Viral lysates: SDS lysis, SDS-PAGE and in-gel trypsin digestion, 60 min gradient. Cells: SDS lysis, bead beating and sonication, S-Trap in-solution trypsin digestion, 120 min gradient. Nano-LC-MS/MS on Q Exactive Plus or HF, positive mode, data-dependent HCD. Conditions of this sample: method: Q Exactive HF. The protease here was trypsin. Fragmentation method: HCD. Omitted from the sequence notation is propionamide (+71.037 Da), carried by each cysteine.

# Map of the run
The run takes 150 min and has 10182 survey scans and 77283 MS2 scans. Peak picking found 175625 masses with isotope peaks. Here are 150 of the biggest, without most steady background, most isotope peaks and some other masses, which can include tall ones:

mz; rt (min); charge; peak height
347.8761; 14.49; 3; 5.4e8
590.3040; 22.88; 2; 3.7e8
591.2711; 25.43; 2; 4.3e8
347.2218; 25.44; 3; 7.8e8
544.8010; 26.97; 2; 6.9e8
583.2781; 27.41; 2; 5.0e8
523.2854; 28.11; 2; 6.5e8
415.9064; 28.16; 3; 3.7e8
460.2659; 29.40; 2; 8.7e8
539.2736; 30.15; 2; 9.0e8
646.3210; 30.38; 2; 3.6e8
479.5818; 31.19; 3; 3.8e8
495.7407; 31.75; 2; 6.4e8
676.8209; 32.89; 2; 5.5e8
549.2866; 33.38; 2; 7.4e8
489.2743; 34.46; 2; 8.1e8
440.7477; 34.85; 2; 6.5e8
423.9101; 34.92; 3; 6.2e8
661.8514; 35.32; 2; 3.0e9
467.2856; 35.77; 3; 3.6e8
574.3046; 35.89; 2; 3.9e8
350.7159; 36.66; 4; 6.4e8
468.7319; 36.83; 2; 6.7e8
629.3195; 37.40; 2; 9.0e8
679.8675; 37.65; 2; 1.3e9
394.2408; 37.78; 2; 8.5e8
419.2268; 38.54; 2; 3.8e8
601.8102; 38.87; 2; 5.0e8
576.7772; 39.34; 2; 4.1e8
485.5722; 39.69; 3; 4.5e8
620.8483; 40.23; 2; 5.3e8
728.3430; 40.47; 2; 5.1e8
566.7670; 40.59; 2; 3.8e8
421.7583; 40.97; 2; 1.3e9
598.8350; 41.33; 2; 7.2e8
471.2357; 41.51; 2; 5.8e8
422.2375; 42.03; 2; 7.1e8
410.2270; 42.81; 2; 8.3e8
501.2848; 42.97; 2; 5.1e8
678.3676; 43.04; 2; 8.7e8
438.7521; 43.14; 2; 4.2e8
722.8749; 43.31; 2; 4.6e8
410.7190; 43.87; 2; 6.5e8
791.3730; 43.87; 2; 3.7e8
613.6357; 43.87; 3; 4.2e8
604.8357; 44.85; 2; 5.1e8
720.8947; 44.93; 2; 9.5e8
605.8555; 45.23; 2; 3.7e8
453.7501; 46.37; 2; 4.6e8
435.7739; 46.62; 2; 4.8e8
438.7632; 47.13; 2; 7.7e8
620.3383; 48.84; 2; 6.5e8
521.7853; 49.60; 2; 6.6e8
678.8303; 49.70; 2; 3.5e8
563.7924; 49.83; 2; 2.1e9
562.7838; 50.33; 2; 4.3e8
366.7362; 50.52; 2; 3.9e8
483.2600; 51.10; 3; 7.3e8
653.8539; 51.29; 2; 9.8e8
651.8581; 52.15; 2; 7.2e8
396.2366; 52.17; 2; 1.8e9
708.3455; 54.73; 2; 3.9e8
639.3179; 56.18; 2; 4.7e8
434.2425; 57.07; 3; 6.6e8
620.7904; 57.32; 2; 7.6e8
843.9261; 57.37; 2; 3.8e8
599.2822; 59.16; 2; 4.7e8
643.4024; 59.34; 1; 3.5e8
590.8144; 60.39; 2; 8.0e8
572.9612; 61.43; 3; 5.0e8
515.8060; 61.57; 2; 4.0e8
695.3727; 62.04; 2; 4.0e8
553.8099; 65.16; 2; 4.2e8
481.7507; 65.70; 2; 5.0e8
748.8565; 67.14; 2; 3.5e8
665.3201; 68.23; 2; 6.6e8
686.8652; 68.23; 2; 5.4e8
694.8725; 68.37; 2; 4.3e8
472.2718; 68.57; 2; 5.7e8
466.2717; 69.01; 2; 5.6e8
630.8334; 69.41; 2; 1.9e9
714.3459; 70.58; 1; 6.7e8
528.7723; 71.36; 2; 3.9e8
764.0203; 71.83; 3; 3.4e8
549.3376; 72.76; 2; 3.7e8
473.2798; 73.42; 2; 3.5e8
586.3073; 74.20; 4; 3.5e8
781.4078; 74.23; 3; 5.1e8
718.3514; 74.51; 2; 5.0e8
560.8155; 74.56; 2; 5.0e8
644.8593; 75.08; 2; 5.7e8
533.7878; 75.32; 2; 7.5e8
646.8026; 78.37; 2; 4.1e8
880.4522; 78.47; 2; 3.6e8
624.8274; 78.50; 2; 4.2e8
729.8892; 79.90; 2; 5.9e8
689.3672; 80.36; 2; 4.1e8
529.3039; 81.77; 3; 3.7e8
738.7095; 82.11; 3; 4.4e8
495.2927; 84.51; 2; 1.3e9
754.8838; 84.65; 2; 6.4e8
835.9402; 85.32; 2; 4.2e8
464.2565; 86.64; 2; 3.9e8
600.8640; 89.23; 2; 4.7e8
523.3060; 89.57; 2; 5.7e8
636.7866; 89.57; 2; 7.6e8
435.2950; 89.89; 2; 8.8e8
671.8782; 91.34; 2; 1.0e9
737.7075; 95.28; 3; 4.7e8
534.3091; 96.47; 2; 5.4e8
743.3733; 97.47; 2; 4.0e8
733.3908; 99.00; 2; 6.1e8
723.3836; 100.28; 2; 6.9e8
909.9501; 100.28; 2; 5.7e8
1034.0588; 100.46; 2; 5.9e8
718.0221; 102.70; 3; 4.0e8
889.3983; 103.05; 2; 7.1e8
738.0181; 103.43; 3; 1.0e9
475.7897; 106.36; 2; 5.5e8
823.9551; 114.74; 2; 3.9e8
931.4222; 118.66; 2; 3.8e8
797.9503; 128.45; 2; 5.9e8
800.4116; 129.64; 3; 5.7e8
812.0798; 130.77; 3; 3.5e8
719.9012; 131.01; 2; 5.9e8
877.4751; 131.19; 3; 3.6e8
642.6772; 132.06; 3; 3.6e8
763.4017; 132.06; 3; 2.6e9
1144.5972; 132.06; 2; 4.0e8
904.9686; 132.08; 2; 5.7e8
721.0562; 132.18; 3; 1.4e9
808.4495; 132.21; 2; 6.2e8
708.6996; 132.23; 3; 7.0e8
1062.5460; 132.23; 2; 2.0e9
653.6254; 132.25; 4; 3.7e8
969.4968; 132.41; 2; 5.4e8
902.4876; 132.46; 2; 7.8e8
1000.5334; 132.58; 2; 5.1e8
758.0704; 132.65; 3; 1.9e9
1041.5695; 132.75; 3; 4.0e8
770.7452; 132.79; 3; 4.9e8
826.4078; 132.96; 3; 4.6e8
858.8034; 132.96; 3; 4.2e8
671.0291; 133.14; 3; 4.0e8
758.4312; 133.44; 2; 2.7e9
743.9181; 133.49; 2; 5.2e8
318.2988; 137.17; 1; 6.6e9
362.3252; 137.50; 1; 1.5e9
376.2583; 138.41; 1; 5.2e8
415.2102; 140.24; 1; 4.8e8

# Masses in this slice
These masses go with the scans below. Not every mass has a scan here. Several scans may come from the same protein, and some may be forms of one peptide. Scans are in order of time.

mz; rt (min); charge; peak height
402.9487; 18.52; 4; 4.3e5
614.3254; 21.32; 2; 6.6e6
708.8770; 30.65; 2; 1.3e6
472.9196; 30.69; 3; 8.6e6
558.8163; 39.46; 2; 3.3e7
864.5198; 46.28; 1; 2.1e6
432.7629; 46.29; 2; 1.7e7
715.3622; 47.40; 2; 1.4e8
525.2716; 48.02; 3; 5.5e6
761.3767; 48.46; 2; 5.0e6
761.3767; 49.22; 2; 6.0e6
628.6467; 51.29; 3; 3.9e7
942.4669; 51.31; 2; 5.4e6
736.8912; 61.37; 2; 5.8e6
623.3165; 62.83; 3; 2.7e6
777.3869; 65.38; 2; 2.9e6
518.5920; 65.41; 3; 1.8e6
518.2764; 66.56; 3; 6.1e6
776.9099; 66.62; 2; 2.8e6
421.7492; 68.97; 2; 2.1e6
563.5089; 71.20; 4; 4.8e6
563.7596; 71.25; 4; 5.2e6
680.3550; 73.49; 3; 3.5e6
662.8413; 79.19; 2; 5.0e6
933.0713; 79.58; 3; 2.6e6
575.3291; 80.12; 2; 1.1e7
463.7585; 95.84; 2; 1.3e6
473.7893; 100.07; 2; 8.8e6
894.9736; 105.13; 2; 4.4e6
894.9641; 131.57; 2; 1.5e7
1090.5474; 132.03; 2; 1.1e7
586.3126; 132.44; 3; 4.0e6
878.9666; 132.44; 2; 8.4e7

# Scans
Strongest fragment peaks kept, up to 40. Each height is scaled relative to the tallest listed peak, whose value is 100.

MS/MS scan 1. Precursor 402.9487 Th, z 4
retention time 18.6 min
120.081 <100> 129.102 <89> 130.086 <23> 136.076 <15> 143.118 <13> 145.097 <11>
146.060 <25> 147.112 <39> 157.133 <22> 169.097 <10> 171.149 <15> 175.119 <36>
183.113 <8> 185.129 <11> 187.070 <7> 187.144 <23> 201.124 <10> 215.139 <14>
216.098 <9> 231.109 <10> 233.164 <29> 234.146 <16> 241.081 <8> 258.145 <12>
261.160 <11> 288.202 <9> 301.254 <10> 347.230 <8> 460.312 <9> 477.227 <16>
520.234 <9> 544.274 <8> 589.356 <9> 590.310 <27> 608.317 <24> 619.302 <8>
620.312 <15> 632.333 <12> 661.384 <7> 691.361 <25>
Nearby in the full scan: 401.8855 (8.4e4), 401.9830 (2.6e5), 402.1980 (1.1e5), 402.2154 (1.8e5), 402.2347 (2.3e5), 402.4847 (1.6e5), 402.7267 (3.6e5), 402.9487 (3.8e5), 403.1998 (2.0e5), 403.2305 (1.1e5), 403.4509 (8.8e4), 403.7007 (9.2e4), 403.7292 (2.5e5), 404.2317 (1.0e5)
Best hit: FLNEEADEKKEEK
Estimated probability: 90%
Ion assignments: immonium F 120.081 | y1-H2O 129.102 | y1-NH3 130.086 | y1 147.112 | a2 233.164 | y2-H2O 258.145 | b2 261.160 | y9-H2O(2+) 544.274 | y5 661.384

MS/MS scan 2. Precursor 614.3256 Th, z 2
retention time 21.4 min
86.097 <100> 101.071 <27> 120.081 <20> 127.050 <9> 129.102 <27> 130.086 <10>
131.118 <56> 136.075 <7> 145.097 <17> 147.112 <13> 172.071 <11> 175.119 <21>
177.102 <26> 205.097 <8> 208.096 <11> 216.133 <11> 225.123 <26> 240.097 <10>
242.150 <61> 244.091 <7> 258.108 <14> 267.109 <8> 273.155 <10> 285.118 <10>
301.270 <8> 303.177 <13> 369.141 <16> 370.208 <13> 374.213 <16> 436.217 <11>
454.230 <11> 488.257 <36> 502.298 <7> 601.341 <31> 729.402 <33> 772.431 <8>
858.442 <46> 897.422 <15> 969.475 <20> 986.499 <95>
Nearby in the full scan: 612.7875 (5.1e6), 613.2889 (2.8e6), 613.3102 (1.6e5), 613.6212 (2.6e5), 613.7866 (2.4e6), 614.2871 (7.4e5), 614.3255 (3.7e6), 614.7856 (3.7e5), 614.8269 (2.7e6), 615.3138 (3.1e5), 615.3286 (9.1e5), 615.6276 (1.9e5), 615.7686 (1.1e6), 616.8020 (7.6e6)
Best hit: LQQEQLNAQR
Estimated probability: 99%
Ion assignments: immonium L/I 86.097 | immonium Q 101.071 | y1 175.119 | b2-NH3 225.123 | QE-H2O internal 240.097 | b2 242.150 | QE internal 258.108 | y2 303.177 | b3 370.208 | y3 374.213 | y4 488.257 | y5 601.341 | y6 729.402 | y7 858.442 | y8-NH3 969.475 | y8 986.499

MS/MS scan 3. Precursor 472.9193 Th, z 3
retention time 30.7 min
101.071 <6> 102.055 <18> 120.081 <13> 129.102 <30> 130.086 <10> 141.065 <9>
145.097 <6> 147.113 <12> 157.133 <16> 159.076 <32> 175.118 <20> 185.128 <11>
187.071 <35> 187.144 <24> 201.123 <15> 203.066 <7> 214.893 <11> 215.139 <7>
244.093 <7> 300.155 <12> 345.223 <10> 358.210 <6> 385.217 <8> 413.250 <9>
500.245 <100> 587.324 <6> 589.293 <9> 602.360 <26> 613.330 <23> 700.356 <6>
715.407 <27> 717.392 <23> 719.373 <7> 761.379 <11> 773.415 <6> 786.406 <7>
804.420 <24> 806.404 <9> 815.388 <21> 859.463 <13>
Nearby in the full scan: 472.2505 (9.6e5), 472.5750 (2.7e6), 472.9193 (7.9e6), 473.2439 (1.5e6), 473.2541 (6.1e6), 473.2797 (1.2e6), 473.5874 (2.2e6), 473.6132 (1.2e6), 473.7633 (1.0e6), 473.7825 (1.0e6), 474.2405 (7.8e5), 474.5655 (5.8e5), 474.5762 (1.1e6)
Best hit: RLDDISDEGIRK
Estimated probability: 99%
Ion assignments: immonium E 102.055 | y1-H2O 129.102 | y1-NH3 130.086 | y1 147.113 | EG-CO internal 159.076 | EG internal 187.071 | IS internal 201.123 | SD internal 203.066 | EGI internal 300.155 | b3 385.217 | b4 500.245 | y5 602.360 | b5 613.330 | b6 700.356 | y6 717.392 | y7-H2O 786.406 | y7 804.420 | b7 815.388

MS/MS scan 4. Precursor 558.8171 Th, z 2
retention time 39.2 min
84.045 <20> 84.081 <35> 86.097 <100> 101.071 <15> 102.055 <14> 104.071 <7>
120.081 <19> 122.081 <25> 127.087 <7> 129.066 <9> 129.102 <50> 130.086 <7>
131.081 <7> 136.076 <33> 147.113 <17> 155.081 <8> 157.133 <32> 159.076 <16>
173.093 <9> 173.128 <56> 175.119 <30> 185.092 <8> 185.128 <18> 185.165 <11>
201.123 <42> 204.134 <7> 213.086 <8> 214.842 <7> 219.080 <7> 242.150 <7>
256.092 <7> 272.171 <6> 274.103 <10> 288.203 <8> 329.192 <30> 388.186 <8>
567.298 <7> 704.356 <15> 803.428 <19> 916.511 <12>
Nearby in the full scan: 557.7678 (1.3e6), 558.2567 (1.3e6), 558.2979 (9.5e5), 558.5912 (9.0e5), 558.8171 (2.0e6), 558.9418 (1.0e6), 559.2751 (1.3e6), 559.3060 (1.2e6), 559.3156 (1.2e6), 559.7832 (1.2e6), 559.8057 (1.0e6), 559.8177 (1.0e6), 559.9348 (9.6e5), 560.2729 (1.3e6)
Best hit: TVIVNASDVAK
Estimated probability: 90%
Ion assignments: immonium K-NH3 84.081 | immonium L/I 86.097 | y1-H2O 129.102 | y1-NH3 130.086 | y1 147.113 | a2 173.128 | b2 201.123 | ASD-H2O internal 256.092 | ASD internal 274.103 | y7 704.356 | y8 803.428 | y9 916.511

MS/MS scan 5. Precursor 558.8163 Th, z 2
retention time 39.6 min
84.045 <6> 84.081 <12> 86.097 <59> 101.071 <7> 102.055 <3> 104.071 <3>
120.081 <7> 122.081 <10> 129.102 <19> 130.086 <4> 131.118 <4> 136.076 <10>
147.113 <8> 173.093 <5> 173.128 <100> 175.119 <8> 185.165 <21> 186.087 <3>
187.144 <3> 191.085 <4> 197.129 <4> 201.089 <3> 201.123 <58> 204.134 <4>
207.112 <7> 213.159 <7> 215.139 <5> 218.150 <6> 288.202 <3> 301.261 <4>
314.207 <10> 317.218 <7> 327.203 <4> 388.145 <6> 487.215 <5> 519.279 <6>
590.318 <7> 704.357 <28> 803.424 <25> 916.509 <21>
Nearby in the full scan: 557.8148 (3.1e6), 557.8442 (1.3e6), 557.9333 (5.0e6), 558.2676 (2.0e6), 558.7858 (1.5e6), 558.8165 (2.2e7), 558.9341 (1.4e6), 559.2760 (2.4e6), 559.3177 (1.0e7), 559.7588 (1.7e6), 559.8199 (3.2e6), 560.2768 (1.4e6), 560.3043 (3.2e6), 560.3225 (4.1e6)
Same precursor as scan 4 and at about the same time. Recurring here: scan 4's b2, y1, y7, y8 and y9.
Best hit: TVIVNASDVAK
Estimated probability: 99%
Ion assignments: immonium K-NH3 84.081 | immonium L/I 86.097 | y1-H2O 129.102 | y1-NH3 130.086 | y1 147.113 | a2 173.128 | VI-CO internal 185.165 | NA internal 186.087 | b2 201.123 | VI internal 213.159 | y2 218.150 | b3 314.207 | y3 317.218 | IVN internal 327.203 | NASD internal 388.145 | y5 519.279 | y6 590.318 | y7 704.357 | y8 803.424 | y9 916.509

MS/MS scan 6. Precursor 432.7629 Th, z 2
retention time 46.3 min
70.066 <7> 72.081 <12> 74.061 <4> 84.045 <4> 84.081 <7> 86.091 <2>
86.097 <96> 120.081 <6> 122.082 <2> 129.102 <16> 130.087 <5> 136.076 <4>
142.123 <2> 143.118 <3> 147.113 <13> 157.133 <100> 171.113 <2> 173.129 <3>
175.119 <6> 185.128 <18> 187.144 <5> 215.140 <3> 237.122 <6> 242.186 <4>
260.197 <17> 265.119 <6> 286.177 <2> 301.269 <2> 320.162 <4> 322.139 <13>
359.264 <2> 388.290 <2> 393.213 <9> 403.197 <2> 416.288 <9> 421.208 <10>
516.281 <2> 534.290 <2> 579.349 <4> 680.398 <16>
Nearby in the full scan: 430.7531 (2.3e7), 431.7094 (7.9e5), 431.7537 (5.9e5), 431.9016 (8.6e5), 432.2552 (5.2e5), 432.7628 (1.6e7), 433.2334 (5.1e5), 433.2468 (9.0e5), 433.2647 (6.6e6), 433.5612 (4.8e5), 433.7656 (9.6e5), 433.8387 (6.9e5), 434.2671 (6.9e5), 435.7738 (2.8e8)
Best hit: AITYGVIK
Estimated probability: 99%
Ion assignments: immonium V 72.081 | immonium T 74.061 | immonium K-NH3 84.081 | immonium L/I 86.097 | y1-H2O 129.102 | y1-NH3 130.087 | immonium Y 136.076 | y1 147.113 | a2 157.133 | b2 185.128 | IT-CO internal 187.144 | IT internal 215.140 | TY-CO internal 237.122 | y2-H2O 242.186 | y2 260.197 | TY internal 265.119 | b3 286.177 | YGV internal 320.162 | TYG internal 322.139 | y3 359.264 | y4 416.288 | TYGV internal 421.208 | y5 579.349 | y6 680.398

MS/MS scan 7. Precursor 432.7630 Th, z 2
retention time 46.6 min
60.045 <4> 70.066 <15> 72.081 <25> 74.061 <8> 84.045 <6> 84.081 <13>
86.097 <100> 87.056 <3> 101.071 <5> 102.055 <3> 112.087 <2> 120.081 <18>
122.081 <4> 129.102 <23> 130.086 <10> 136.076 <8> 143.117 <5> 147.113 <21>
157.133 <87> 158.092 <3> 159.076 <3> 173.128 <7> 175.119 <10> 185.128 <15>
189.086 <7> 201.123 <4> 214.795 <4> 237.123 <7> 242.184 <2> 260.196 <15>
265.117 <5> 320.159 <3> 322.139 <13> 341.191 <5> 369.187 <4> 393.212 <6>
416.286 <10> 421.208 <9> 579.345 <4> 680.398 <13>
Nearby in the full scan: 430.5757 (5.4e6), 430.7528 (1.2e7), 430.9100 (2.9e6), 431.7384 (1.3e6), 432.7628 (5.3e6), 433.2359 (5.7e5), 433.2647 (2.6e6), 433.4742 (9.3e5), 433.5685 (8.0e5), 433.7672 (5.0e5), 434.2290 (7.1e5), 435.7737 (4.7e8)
The same precursor as scan 6 and at about the same time. Recurring here: scan 6's b2, y1, y2, y4, y5 and y6.
Best hit: AITYGVIK
Estimated probability: 98%
Ion assignments: immonium V 72.081 | immonium T 74.061 | immonium K-NH3 84.081 | immonium L/I 86.097 | y1-H2O 129.102 | y1-NH3 130.086 | immonium Y 136.076 | y1 147.113 | a2 157.133 | b2 185.128 | TY-CO internal 237.123 | y2-H2O 242.184 | y2 260.196 | TY internal 265.117 | YGV internal 320.159 | TYG internal 322.139 | y4 416.286 | TYGV internal 421.208 | y5 579.345 | y6 680.398

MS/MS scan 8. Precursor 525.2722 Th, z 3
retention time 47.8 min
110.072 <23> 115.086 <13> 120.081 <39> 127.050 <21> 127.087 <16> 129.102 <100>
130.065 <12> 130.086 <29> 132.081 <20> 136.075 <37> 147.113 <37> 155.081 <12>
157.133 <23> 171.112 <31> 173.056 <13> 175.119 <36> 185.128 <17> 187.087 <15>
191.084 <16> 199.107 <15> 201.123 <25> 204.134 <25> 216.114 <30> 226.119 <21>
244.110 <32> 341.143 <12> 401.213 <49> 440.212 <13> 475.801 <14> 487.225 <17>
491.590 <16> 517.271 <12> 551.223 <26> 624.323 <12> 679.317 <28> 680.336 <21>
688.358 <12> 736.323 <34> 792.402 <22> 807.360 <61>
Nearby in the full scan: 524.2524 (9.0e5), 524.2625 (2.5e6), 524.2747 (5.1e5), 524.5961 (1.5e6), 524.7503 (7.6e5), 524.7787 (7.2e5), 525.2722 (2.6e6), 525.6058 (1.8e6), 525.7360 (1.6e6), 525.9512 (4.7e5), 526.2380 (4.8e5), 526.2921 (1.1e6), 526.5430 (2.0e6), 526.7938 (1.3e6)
Best hit: TPQDVLQLKDM(ox)NR
Estimated probability: 99%
Ion assignments: a2 171.112 | y1 175.119 | b2 199.107 | y4-CH4SO 487.225 | y12(3+) 491.590 | y8(2+) 517.271 | y4 551.223 | y10(2+) 624.323 | y5 679.317 | y11(2+) 688.358 | y6 792.402

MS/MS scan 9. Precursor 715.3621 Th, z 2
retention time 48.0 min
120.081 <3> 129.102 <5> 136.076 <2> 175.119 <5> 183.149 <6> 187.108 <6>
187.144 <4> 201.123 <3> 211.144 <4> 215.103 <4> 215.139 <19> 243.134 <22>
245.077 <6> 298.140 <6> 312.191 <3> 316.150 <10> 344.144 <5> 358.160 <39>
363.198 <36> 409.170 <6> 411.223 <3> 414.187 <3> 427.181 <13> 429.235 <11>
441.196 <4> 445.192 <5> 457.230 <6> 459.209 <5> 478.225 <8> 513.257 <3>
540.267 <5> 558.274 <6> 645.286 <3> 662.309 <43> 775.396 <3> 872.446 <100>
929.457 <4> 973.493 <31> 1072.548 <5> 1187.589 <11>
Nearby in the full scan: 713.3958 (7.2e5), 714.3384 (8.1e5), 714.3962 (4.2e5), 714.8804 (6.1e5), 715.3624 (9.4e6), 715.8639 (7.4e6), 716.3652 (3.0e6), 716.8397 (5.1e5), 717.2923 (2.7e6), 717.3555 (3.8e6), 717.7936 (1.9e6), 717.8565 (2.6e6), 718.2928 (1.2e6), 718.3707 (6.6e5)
Best hit: no peptide assigned

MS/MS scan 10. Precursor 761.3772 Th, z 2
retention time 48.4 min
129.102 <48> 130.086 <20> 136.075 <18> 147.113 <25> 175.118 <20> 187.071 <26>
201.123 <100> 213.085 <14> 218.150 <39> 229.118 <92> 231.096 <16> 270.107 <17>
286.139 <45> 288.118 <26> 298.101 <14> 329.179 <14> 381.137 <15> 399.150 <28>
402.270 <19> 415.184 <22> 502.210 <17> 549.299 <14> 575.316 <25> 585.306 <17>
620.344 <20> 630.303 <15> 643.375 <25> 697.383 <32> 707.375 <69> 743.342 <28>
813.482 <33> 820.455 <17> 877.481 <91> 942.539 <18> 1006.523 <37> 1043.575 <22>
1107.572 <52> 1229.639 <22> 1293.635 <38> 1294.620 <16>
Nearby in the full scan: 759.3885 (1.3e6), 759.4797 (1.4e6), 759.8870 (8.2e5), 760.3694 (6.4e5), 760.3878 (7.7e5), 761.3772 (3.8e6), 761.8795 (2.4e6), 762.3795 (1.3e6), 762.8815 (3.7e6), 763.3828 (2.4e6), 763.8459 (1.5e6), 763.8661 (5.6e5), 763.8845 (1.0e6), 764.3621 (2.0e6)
Best hit: unidentified

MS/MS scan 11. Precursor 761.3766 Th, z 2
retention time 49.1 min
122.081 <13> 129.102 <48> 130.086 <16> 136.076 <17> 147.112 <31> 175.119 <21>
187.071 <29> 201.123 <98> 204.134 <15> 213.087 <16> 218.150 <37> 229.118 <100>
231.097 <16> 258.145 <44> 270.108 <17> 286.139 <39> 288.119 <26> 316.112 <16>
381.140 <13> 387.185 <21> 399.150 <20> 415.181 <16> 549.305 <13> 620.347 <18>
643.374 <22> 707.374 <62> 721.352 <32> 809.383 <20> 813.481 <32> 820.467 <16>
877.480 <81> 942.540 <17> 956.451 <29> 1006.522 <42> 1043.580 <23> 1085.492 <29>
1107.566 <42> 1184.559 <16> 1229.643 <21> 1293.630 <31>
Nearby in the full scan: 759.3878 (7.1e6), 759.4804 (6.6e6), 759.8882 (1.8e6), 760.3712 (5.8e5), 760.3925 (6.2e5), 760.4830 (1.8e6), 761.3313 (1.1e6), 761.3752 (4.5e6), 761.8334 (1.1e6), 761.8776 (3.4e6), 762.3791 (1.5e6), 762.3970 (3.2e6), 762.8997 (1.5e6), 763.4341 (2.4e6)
Best hit: unidentified

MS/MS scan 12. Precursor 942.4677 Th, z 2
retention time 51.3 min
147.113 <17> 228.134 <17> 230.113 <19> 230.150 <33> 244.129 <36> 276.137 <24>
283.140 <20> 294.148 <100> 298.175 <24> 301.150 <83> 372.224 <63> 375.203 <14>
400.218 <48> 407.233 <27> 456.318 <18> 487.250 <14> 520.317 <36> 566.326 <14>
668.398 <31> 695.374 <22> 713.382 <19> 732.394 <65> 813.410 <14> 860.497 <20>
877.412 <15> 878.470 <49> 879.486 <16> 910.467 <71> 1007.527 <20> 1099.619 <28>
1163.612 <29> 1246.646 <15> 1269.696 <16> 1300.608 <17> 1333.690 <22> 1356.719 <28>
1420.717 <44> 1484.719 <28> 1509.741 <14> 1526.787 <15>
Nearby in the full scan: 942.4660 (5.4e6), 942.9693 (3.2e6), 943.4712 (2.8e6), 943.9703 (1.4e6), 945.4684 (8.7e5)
Best hit: SGVGVSSM(diox)GVMKPDLIM(ox)K
Estimated probability: 55%
Alternatives: SGVGVSSMGVM(diox)KPDLIM(ox)K (prob. 35%)
The site of the modification is ambiguous.
Ion assignments under the best match: y1 147.113 | y2-CH4SO 230.150 | b3 244.129 | y2-H2O 276.137 | b4-H2O 283.140 | y2 294.148 | b4 301.150 | a5 372.224 | b5 400.218 | y3 407.233 | y4-CH4SO 456.318 | b6 487.250 | y4 520.317 | y6-CH4SO 668.398 | y6 732.394 | y7 860.497 | precursor-CH4SO(2+) 910.467 | y11-CH4SO 1246.646 | y12-CH4SO 1333.690 | y13-CH4SO 1420.717 | y13 1484.719

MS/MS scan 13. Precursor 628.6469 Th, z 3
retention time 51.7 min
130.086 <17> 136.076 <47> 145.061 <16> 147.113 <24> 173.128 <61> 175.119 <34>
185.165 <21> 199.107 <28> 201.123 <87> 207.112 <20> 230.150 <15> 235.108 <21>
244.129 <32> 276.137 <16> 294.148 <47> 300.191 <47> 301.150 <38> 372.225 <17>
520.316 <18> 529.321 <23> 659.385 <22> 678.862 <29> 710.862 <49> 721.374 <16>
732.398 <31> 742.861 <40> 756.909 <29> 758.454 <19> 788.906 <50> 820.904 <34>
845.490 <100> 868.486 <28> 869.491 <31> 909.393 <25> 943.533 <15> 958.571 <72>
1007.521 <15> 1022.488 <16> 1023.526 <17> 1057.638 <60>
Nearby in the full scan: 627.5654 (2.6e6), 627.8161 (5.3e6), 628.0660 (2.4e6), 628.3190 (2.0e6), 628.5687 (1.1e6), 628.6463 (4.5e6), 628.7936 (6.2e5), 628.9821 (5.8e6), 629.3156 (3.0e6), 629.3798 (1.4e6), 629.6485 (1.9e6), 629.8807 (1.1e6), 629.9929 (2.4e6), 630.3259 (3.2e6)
Best hit: SGVGVSSMGVM(diox)KPDLIM(ox)K
Estimated probability: 80%
Alternatives: SGVGVSSM(diox)GVMKPDLIM(ox)K (prob. 10%)
The site of the modification is ambiguous.
Ion assignments under the best match: y1-NH3 130.086 | b2 145.061 | y1 147.113 | y2-CH4SO 230.150 | b3 244.129 | y2-H2O 276.137 | y2 294.148 | b4 301.150 | y4 520.316 | y13-CH4SO(2+) 710.862 | y6 732.398 | y13(2+) 742.861 | y15-CH4SO(2+) 788.906 | y15(2+) 820.904 | y8 1023.526

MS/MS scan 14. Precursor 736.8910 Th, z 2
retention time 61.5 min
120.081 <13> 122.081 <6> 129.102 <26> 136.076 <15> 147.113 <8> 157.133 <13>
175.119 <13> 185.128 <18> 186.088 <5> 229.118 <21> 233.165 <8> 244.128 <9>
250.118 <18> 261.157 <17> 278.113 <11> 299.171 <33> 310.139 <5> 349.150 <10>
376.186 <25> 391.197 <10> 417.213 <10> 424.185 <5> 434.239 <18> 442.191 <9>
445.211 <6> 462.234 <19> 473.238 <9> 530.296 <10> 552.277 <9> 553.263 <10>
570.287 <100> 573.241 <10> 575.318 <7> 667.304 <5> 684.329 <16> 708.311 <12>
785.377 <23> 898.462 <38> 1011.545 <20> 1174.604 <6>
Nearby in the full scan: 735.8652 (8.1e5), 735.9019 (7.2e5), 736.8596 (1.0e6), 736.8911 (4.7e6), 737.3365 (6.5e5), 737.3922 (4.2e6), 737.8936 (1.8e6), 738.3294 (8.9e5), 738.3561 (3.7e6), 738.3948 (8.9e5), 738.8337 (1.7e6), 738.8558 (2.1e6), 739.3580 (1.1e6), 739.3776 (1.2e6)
Best hit: LANYIITNPPDNK
Estimated probability: 99%
Ion assignments: y1-H2O 129.102 | immonium Y 136.076 | y1 147.113 | a2 157.133 | b2 185.128 | AN internal 186.088 | y2-NH3 244.128 | NY-CO internal 250.118 | y2 261.157 | NY internal 278.113 | b3 299.171 | PPD internal 310.139 | ANY internal 349.150 | y3 376.186 | NYI internal 391.197 | NPPD internal 424.185 | a4 434.239 | b4-NH3 445.211 | b4 462.234 | y4 473.238 | y5-H2O 552.277 | y5-NH3 553.263 | y5 570.287 | b5 575.318 | y6-NH3 667.304 | y6 684.329 | y7 785.377 | y8 898.462 | y9 1011.545 | y10 1174.604

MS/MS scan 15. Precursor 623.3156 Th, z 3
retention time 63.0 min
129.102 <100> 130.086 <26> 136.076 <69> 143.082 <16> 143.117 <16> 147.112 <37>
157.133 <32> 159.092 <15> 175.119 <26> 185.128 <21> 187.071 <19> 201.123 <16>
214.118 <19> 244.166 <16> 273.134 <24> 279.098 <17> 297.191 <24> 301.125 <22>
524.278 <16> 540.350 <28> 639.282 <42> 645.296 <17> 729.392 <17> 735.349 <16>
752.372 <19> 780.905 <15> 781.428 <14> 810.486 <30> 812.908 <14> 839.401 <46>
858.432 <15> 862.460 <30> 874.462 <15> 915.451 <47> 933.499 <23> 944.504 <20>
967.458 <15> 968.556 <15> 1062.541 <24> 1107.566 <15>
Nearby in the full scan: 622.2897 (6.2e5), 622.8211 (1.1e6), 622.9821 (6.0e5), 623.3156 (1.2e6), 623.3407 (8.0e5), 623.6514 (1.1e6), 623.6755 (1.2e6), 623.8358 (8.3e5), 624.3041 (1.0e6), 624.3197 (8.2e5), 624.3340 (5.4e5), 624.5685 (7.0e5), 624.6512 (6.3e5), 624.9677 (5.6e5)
Best hit: SGVGVSSM(ox)GVM(ox)KPDLIMK
Estimated probability: 40%
Alternatives: SGVGVSSMGVM(ox)KPDLIM(ox)K (prob. 15%); SGVGVSSM(ox)GVMKPDLIM(ox)K (prob. 10%)
The site of the modification is ambiguous.
Ion assignments under the best match: y1-H2O 129.102 | y1-NH3 130.086 | y1 147.112 | y15-CH4SO(2+) 780.905 | y15(2+) 812.908 | y16(2+) 862.460

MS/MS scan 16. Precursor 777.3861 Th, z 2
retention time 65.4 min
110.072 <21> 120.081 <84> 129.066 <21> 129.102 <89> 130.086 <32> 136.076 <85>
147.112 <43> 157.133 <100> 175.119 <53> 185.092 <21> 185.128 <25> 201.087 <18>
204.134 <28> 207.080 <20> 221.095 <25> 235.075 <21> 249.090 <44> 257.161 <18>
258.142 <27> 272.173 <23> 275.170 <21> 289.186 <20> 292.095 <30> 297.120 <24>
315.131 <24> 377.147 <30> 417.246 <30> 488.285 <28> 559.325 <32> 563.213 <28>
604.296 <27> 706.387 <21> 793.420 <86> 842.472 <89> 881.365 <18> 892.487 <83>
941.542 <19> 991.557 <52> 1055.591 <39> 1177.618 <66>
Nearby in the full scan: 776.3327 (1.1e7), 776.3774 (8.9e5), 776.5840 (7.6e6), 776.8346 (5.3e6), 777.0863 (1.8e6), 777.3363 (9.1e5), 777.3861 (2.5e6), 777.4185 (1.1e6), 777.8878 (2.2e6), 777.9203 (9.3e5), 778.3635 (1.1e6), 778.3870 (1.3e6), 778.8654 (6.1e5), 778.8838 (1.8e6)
Best hit: M(ox)TQGEVVSFAAGAAAK
Estimated probability: 99%
Ion assignments: immonium F 120.081 | AG internal 129.066 | y1-H2O 129.102 | y1-NH3 130.086 | y1 147.112 | b2-CH4SO 185.092 | a2 221.095 | b2 249.090 | y3 289.186 | QGE-H2O internal 297.120 | QGE internal 315.131 | b3 377.147 | y5 417.246 | y6 488.285 | y7 559.325 | b5 563.213 | y8 706.387 | y9 793.420 | y10 892.487 | y11 991.557 | y13 1177.618

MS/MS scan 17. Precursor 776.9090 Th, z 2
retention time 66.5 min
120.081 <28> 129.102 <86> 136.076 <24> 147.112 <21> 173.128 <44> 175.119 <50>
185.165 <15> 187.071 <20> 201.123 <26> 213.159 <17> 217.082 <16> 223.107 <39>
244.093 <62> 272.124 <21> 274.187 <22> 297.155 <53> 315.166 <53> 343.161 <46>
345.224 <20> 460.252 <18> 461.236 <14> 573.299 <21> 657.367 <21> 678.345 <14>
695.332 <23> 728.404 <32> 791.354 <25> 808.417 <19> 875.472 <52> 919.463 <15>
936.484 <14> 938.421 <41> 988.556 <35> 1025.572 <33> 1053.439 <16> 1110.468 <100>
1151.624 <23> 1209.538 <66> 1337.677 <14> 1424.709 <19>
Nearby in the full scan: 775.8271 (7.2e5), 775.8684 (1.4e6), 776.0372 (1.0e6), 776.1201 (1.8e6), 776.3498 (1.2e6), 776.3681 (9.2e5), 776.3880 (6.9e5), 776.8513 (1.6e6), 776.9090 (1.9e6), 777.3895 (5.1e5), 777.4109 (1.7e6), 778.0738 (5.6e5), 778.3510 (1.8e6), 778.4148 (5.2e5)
Best hit: KSDAYLFAGSQPLR
Estimated probability: 99%
Ion assignments: immonium F 120.081 | immonium Y 136.076 | y1 175.119 | y6 657.367 | b6 678.345 | y7 728.404 | y8 875.472 | y9 988.556 | y10 1151.624 | y12 1337.677 | y13 1424.709

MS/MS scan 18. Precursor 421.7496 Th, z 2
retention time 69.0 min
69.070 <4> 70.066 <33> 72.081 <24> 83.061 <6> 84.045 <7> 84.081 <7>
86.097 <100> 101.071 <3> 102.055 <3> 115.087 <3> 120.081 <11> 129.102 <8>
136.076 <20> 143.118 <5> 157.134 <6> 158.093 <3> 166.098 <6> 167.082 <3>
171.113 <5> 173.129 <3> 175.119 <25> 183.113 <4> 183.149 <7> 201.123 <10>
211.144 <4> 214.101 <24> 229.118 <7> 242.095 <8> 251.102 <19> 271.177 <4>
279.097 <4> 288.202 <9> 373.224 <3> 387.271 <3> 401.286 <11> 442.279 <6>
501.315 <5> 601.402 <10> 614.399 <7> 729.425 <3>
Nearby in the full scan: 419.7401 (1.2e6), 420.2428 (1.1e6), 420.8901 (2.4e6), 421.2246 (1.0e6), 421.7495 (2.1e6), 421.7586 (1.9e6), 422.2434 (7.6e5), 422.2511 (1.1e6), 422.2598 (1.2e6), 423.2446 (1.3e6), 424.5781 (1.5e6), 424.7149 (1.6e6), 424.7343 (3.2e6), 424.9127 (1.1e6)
Best hit: MPAAALLR
Estimated probability: 65%
Ion assignments: immonium P 70.066 | immonium L/I 86.097 | y1-NH3 158.093 | y1 175.119 | y2-NH3 271.177 | y2 288.202 | y3 401.286 | y6 614.399

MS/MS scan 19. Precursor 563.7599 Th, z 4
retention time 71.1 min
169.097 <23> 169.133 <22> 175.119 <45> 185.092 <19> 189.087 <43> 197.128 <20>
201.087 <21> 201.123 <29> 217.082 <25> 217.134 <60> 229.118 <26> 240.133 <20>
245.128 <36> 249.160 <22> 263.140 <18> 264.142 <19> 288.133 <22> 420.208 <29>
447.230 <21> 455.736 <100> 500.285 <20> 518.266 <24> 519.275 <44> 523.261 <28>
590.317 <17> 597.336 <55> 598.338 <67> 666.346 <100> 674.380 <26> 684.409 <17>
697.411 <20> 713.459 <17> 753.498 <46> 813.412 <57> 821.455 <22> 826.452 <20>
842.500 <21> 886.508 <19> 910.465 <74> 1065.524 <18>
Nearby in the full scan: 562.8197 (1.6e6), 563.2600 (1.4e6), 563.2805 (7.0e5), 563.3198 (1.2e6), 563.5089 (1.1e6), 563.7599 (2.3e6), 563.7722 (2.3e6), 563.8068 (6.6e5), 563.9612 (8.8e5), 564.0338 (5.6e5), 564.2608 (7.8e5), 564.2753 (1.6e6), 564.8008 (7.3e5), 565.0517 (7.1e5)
Best hit: ANGDRDGEEELDEFELEKR with an M+1 precursor
Estimated probability: 60%
Ion assignments: y1 175.119 | y5 674.380 | y6 821.455 | y8 1065.524

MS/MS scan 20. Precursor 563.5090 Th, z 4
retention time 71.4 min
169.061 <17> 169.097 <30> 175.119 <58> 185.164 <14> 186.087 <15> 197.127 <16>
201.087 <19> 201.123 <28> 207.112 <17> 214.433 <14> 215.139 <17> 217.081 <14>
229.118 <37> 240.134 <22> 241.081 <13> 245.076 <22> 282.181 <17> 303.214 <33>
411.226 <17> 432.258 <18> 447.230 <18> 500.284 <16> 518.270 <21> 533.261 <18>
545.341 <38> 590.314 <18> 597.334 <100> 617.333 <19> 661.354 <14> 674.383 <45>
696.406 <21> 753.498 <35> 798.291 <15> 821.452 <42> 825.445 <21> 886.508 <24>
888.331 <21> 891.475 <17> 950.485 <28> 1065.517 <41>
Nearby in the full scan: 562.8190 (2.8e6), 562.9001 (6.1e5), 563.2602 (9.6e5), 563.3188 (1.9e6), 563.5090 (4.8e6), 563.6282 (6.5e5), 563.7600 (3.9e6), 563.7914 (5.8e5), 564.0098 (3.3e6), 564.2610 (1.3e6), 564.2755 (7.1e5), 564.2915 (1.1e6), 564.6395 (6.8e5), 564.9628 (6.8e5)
Best hit: ANGDRDGEEELDEFELEKR
Estimated probability: 99%
Ion assignments: b2-NH3 169.061 | y1 175.119 | b2 186.087 | y2 303.214 | y6(2+) 411.226 | y3 432.258 | y8(2+) 533.261 | y4 545.341 | y5 674.383 | y6 821.452 | y7 950.485 | y8 1065.517

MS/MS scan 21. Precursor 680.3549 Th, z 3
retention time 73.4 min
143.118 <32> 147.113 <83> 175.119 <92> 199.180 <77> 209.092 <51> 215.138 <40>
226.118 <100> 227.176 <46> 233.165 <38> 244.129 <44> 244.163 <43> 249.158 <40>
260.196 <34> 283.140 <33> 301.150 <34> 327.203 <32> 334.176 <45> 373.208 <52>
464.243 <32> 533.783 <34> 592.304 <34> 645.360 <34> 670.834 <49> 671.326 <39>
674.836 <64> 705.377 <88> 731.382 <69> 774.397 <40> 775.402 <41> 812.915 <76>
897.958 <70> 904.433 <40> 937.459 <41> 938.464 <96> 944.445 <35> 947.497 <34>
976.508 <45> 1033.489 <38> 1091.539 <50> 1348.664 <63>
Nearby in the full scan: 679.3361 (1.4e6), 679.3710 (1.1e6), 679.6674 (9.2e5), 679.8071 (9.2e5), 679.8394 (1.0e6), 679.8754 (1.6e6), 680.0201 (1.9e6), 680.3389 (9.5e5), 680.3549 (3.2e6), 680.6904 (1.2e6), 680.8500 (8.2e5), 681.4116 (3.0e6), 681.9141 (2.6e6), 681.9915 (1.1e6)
Best hit: DKGLYLGSLDETTRDNIK with an M+1 precursor
Estimated probability: 99%
Ion assignments: y1 147.113 | b2-H2O 226.118 | b2 244.129 | y2 260.196 | b3-H2O 283.140 | b3 301.150 | GLY internal 334.176 | y5 645.360 | y12(2+) 674.836 | y13(2+) 731.382 | b14(2+) 775.402 | y14(2+) 812.915 | y16(2+) 897.958 | b17-H2O(2+) 937.459 | y8 976.508 | y9 1091.539 | y12 1348.664

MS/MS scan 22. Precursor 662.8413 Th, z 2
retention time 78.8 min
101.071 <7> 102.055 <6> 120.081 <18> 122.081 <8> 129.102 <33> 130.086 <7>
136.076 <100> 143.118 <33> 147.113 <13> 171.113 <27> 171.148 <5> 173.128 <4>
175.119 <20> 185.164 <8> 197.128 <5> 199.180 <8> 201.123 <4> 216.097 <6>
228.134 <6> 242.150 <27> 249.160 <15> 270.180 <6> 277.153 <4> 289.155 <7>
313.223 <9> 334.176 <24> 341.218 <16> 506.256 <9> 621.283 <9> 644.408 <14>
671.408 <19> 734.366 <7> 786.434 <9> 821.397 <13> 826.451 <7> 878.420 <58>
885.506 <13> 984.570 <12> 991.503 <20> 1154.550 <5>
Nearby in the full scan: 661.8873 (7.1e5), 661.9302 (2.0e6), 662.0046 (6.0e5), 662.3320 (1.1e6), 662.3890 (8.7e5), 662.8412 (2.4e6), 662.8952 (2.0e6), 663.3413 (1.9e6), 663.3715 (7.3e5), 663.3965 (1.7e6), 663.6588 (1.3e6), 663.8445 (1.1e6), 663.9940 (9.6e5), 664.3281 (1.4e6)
Best hit: GLYLGSLDETTR
Estimated probability: 99%
Ion assignments: immonium E 102.055 | immonium Y 136.076 | a2 143.118 | b2 171.113 | SL-CO internal 173.128 | y1 175.119 | SL internal 201.123 | LY-CO internal 249.160 | LY internal 277.153 | b3 334.176 | y4 506.256 | y5 621.283 | y6 734.366 | y7 821.397 | y8 878.420 | y9 991.503

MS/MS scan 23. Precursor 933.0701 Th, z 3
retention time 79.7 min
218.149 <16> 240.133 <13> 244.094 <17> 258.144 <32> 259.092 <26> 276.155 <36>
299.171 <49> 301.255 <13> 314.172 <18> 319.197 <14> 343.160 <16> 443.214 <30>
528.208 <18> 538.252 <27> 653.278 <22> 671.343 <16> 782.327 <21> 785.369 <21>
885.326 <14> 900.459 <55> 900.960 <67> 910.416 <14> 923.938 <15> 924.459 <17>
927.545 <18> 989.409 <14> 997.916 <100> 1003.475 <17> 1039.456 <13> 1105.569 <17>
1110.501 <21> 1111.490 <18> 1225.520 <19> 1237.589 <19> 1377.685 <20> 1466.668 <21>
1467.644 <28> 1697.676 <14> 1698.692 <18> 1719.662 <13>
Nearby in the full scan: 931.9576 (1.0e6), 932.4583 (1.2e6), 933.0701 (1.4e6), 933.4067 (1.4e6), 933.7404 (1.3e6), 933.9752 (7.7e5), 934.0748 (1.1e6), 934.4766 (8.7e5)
Best hit: no peptide assigned

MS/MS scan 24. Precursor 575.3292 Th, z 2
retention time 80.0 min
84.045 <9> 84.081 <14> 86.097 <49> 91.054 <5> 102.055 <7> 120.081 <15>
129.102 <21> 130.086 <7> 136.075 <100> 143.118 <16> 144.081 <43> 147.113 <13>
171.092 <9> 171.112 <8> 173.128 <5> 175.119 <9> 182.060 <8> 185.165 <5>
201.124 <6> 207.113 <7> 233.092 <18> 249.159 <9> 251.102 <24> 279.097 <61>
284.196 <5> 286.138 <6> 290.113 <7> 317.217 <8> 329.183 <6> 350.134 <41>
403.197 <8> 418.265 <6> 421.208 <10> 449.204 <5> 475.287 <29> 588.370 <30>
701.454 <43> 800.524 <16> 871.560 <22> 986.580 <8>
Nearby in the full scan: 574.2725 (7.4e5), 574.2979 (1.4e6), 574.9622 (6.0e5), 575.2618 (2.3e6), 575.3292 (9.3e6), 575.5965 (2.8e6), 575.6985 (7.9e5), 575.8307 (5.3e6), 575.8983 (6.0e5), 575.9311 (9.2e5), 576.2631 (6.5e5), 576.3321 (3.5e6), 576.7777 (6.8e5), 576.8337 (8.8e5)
Best hit: YDAVILGTGLK
Estimated probability: 99%
Ion assignments: immonium K-NH3 84.081 | immonium L/I 86.097 | y1-H2O 129.102 | y1-NH3 130.086 | immonium Y 136.075 | AV-CO internal 143.118 | y1 147.113 | AV internal 171.112 | a2 251.102 | b2 279.097 | AVI internal 284.196 | DAV internal 286.138 | y3 317.217 | LGTG internal 329.183 | b3 350.134 | y4 418.265 | a4 421.208 | b4 449.204 | y5 475.287 | y6 588.370 | y7 701.454 | y8 800.524 | y9 871.560 | y10 986.580

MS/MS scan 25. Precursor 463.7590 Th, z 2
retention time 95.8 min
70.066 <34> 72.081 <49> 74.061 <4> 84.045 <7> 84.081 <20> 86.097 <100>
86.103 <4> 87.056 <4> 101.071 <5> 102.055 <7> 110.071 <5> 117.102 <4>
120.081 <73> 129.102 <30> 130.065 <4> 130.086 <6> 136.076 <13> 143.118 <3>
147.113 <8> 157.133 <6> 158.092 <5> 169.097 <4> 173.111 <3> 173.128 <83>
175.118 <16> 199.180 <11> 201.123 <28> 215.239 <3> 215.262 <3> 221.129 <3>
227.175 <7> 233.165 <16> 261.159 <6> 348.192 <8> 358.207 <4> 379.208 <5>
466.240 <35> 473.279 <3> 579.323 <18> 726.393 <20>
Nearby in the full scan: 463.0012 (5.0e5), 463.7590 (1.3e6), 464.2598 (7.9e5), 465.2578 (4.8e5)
Best hit: SLFLSGFR
Estimated probability: 99%
Ion assignments: immonium L/I 86.097 | immonium F 120.081 | y1-NH3 158.092 | a2 173.128 | y1 175.118 | b2 201.123 | LF-CO internal 233.165 | LF internal 261.159 | b3 348.192 | y3 379.208 | y4 466.240 | y5 579.323 | y6 726.393

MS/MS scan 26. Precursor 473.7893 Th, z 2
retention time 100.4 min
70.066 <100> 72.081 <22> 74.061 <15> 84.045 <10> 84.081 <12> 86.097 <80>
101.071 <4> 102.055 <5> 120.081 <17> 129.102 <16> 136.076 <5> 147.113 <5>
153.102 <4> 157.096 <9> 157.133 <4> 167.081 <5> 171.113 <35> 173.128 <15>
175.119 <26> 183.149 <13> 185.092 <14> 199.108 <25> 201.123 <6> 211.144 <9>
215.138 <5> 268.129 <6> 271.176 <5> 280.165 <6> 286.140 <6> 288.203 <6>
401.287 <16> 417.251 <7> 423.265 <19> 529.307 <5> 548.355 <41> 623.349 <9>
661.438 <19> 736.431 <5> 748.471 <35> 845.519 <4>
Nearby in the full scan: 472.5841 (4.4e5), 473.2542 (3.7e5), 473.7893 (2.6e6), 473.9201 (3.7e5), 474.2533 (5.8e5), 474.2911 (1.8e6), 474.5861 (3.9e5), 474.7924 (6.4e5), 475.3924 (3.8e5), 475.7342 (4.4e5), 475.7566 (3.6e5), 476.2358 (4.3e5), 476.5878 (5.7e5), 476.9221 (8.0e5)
Best hit: TPSLFILR
Estimated probability: 99%
Ion assignments: immonium P 70.066 | a1 74.061 | immonium L/I 86.097 | immonium F 120.081 | PS-CO internal 157.096 | PS-H2O internal 167.081 | a2 171.113 | SL-CO internal 173.128 | y1 175.119 | PS internal 185.092 | b2 199.108 | SL internal 201.123 | b3-H2O 268.129 | y2-NH3 271.176 | b3 286.140 | y2 288.203 | y3 401.287 | y7(2+) 423.265 | y4 548.355 | y5 661.438 | y6 748.471 | y7 845.519

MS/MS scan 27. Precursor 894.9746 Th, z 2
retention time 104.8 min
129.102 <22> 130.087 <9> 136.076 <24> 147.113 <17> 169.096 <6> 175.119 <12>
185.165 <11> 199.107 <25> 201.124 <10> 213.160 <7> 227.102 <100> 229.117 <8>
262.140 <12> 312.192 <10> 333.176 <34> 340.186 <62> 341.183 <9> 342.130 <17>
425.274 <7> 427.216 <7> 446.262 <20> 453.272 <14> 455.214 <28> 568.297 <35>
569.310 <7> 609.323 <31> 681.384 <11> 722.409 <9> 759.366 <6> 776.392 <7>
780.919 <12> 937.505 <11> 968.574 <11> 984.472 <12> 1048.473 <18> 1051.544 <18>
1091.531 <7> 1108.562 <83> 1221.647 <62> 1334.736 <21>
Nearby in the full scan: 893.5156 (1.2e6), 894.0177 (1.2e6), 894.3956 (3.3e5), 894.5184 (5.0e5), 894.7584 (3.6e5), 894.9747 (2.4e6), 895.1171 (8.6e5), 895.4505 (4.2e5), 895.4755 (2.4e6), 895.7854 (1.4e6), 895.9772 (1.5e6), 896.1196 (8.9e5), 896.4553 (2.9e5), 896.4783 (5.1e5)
Best hit: LDPEILGNSQIYIADK
Estimated probability: 99%
Ion assignments: y1-H2O 129.102 | y1-NH3 130.087 | immonium Y 136.076 | y1 147.113 | PE-CO internal 199.107 | a2 201.124 | PE internal 227.102 | b2 229.117 | y2 262.140 | y3 333.176 | PEI internal 340.186 | DPE internal 342.130 | y4 446.262 | PEIL internal 453.272 | b4 455.214 | b5 568.297 | y5 609.323 | b6 681.384 | y6 722.409 | y14(2+) 780.919 | y8 937.505 | y9 1051.544 | y10-NH3 1091.531 | y10 1108.562 | y11 1221.647 | y12 1334.736

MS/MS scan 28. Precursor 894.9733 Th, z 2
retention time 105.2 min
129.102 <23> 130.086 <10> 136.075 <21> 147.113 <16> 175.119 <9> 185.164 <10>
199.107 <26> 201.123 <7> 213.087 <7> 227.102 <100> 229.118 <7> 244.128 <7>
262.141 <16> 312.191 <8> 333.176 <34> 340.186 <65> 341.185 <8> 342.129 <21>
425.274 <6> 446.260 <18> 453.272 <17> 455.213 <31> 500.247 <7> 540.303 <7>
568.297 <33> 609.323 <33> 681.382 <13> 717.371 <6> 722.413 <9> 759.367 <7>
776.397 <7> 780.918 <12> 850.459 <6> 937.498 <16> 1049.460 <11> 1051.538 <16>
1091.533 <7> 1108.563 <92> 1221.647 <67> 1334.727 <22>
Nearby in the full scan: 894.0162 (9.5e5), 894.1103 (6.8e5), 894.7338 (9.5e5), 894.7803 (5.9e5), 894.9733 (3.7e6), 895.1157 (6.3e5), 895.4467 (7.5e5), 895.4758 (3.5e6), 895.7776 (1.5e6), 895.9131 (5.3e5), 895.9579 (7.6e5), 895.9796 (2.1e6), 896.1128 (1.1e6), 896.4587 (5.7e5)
The same precursor as scan 27 and at about the same time. The peaks in common include that scan's y5, y6, y8, y9, y10, y11, y12 and y14(2+).
Best hit: LDPEILGNSQIYIADK
Estimated probability: 99%
Ion assignments: y1-H2O 129.102 | y1-NH3 130.086 | immonium Y 136.075 | y1 147.113 | PE-CO internal 199.107 | a2 201.123 | DP internal 213.087 | PE internal 227.102 | b2 229.118 | y2-H2O 244.128 | y2 262.141 | y3 333.176 | PEI internal 340.186 | DPE internal 342.129 | y4 446.260 | PEIL internal 453.272 | b4 455.213 | a5 540.303 | b5 568.297 | y5 609.323 | b6 681.382 | y6 722.413 | y14(2+) 780.918 | y7 850.459 | y8 937.498 | y9 1051.538 | y10-NH3 1091.533 | y10 1108.563 | y11 1221.647 | y12 1334.727

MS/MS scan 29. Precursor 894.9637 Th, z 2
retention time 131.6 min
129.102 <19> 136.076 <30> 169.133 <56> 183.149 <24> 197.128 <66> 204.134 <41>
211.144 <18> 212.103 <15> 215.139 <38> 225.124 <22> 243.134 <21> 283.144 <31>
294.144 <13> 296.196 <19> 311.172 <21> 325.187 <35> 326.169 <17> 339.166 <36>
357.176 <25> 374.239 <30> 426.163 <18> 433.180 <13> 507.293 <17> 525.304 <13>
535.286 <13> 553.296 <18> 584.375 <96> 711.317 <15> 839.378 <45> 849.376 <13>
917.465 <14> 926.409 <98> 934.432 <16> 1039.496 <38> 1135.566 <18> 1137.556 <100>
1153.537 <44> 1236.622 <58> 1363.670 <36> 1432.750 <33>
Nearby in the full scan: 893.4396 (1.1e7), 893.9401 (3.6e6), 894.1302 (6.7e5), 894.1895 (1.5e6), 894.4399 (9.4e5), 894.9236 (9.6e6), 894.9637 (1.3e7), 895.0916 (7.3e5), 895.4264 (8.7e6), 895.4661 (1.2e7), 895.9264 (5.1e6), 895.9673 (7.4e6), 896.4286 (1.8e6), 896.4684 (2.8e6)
Best hit: ELNPVVGYW(diox)DPLGIGK
Estimated probability: 90%
Ion assignments: y1-H2O 129.102 | immonium Y 136.076 | PV-CO internal 169.133 | PL-CO internal 183.149 | PV internal 197.128 | y2 204.134 | PL internal 211.144 | NP internal 212.103 | a2 215.139 | b2-H2O 225.124 | b2 243.134 | PVV internal 296.196 | NPV internal 311.172 | LNP internal 325.187 | DPL internal 326.169 | b3-H2O 339.166 | b3 357.176 | y4 374.239 | a5 525.304 | b5-H2O 535.286 | b5 553.296 | y6 584.375 | y8 917.465 | y10 1137.556 | y11 1236.622 | y13 1432.750

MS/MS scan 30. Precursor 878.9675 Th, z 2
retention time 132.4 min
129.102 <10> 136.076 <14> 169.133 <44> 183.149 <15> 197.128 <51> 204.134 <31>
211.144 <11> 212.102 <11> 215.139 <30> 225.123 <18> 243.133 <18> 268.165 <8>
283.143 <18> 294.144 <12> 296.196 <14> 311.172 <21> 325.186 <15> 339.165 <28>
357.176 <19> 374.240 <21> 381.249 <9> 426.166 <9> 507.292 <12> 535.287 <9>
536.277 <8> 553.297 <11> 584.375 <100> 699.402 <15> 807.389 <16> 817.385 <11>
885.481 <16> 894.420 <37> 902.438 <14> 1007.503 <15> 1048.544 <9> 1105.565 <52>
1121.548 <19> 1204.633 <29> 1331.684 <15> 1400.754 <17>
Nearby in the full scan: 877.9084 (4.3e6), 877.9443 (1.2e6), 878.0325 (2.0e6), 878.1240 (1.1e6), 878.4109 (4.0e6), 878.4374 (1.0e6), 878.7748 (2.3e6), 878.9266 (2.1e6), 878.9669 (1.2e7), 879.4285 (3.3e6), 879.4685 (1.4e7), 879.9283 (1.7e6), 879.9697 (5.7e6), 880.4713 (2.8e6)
Against scan 29, the neutral mass is about 31.99 Da lighter. Shared peaks include that scan's b2, b3, b5, y2, y4 and y6. Shifted by that mass: that scan's y8 to 885.481, y10 to 1105.565, y11 to 1204.633, y13 to 1400.754.
Best hit: ELNPVVGYWDPLGIGK
Estimated probability: 99%
Ion assignments: y1-H2O 129.102 | immonium Y 136.076 | PV-CO internal 169.133 | PL-CO internal 183.149 | PV internal 197.128 | y2 204.134 | PL internal 211.144 | NP internal 212.102 | a2 215.139 | b2-H2O 225.123 | b2 243.133 | PLG internal 268.165 | PVV internal 296.196 | NPV internal 311.172 | LNP internal 325.186 | b3-H2O 339.165 | b3 357.176 | y4 374.240 | PLGI internal 381.249 | b5-H2O 535.287 | b5 553.297 | y6 584.375 | y7 699.402 | y8 885.481 | y9 1048.544 | y10 1105.565 | y11 1204.633 | y13 1400.754

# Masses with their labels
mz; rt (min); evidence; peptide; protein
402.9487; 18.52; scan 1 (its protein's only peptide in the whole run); FLNEEADEKKEEK; Cysteine-rich PDZ-binding protein (A0A7S0E0Z3) (rests on one peptide)
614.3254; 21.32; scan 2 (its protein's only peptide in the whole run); LQQEQLNAQR; GYF domain-containing protein (A0A7S0EWD5) (rests on one peptide)
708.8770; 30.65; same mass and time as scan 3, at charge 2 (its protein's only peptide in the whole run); RLDDISDEGIRK; superoxide dismutase (A0A7S0EXK4) (rests on one peptide)
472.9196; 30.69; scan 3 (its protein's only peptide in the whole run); RLDDISDEGIRK; superoxide dismutase (A0A7S0EXK4) (rests on one peptide)
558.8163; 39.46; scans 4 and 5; TVIVNASDVAK; W2 domain-containing protein (A0A7S0I684)
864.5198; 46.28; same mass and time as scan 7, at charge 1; AITYGVIK; fructose-bisphosphate aldolase (A0A7S0HSB7)
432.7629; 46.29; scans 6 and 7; AITYGVIK; fructose-bisphosphate aldolase (A0A7S0HSB7)
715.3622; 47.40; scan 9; unknown; -
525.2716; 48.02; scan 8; TPQDVLQLKDM(ox)NR; Glutamate-1-semialdehyde 2,1-aminomutase (A0A7S0HM76)
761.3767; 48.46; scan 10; unknown; -
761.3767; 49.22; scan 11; unknown; -
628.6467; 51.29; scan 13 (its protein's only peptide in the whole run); SGVGVSSMGVM(diox)KPDLIM(ox)K (site uncertain); V-type proton ATPase proteolipid subunit (A0A7S0EZ97) (rests on one peptide)
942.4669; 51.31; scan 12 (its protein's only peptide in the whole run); SGVGVSSM(diox)GVMKPDLIM(ox)K (site uncertain); V-type proton ATPase proteolipid subunit (A0A7S0EZ97) (rests on one peptide)
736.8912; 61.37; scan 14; LANYIITNPPDNK; W2 domain-containing protein (A0A7S0I684)
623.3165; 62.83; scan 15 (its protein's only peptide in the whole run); SGVGVSSM(ox)GVM(ox)KPDLIMK (only a guess); V-type proton ATPase proteolipid subunit (A0A7S0EZ97), if the peptide is right (rests on one peptide)
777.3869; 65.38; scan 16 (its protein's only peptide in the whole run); M(ox)TQGEVVSFAAGAAAK; (d)CMP kinase (A0A7S0HVR3) (rests on one peptide)
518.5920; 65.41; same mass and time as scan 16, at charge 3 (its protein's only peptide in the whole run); M(ox)TQGEVVSFAAGAAAK; (d)CMP kinase (A0A7S0HVR3) (rests on one peptide)
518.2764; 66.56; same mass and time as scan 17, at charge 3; KSDAYLFAGSQPLR; Rab GDP dissociation inhibitor (A0A7S0HHQ9)
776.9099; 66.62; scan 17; KSDAYLFAGSQPLR; Rab GDP dissociation inhibitor (A0A7S0HHQ9)
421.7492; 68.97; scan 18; MPAAALLR (uncertain); Rab GDP dissociation inhibitor (A0A7S0HHQ9), if the peptide is right
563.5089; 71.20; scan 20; ANGDRDGEEELDEFELEKR; W2 domain-containing protein (A0A7S0I684)
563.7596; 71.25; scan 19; ANGDRDGEEELDEFELEKR with an M+1 precursor (uncertain); W2 domain-containing protein (A0A7S0I684), if the peptide is right
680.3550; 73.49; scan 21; DKGLYLGSLDETTRDNIK with an M+1 precursor; Glutamate-1-semialdehyde 2,1-aminomutase (A0A7S0HM76)
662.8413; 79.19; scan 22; GLYLGSLDETTR; Glutamate-1-semialdehyde 2,1-aminomutase (A0A7S0HM76)
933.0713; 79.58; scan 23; unknown; -
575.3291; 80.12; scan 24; YDAVILGTGLK; Rab GDP dissociation inhibitor (A0A7S0HHQ9)
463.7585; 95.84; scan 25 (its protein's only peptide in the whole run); SLFLSGFR; RRM domain-containing protein (A0A7S0EEX9) (rests on one peptide)
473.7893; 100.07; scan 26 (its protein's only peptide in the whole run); TPSLFILR; Plastid lipid-associated protein/fibrillin conserved domain-containing protein (A0A7S0ENZ3) (rests on one peptide)
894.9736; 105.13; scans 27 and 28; LDPEILGNSQIYIADK; fructose-bisphosphate aldolase (A0A7S0HSB7)
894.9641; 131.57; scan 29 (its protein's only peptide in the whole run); ELNPVVGYW(diox)DPLGIGK; Uncharacterized protein (A0A7S0I1M8) (rests on one peptide)
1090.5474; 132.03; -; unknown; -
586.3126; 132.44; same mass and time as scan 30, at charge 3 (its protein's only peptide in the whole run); ELNPVVGYWDPLGIGK; Uncharacterized protein (A0A7S0I1M8) (rests on one peptide)
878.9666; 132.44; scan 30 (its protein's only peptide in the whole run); ELNPVVGYWDPLGIGK; Uncharacterized protein (A0A7S0I1M8) (rests on one peptide)

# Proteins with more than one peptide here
- Scans 4, 5, 14 and 20: 3 peptides of W2 domain-containing protein (PANT1444_LOCUS21774, A0A7S0I684, Phaeocystis antarctica). These scans cover residues 17-27, 119-131 and 224-242 of its 397 residues. Scan 19 may belong here too.
- Scans 6, 7, 27 and 28: 2 peptides of fructose-bisphosphate aldolase (PANT1444_LOCUS12385, A0A7S0HSB7, Phaeocystis antarctica). These scans cover residues 15-30 and 58-65 of its 160 residues.
- Scans 8, 21 and 22: 3 peptides of Glutamate-1-semialdehyde 2,1-aminomutase (PANT1444_LOCUS8725, A0A7S0HM76, Phaeocystis antarctica). These scans cover residues 246-263 and 323-335 of its 620 residues.
- Scans 17 and 24: 2 peptides of Rab GDP dissociation inhibitor (PANT1444_LOCUS5469, A0A7S0HHQ9, Phaeocystis antarctica). These scans cover residues 40-50 and 383-396 of its 495 residues. Scan 18 may belong here too.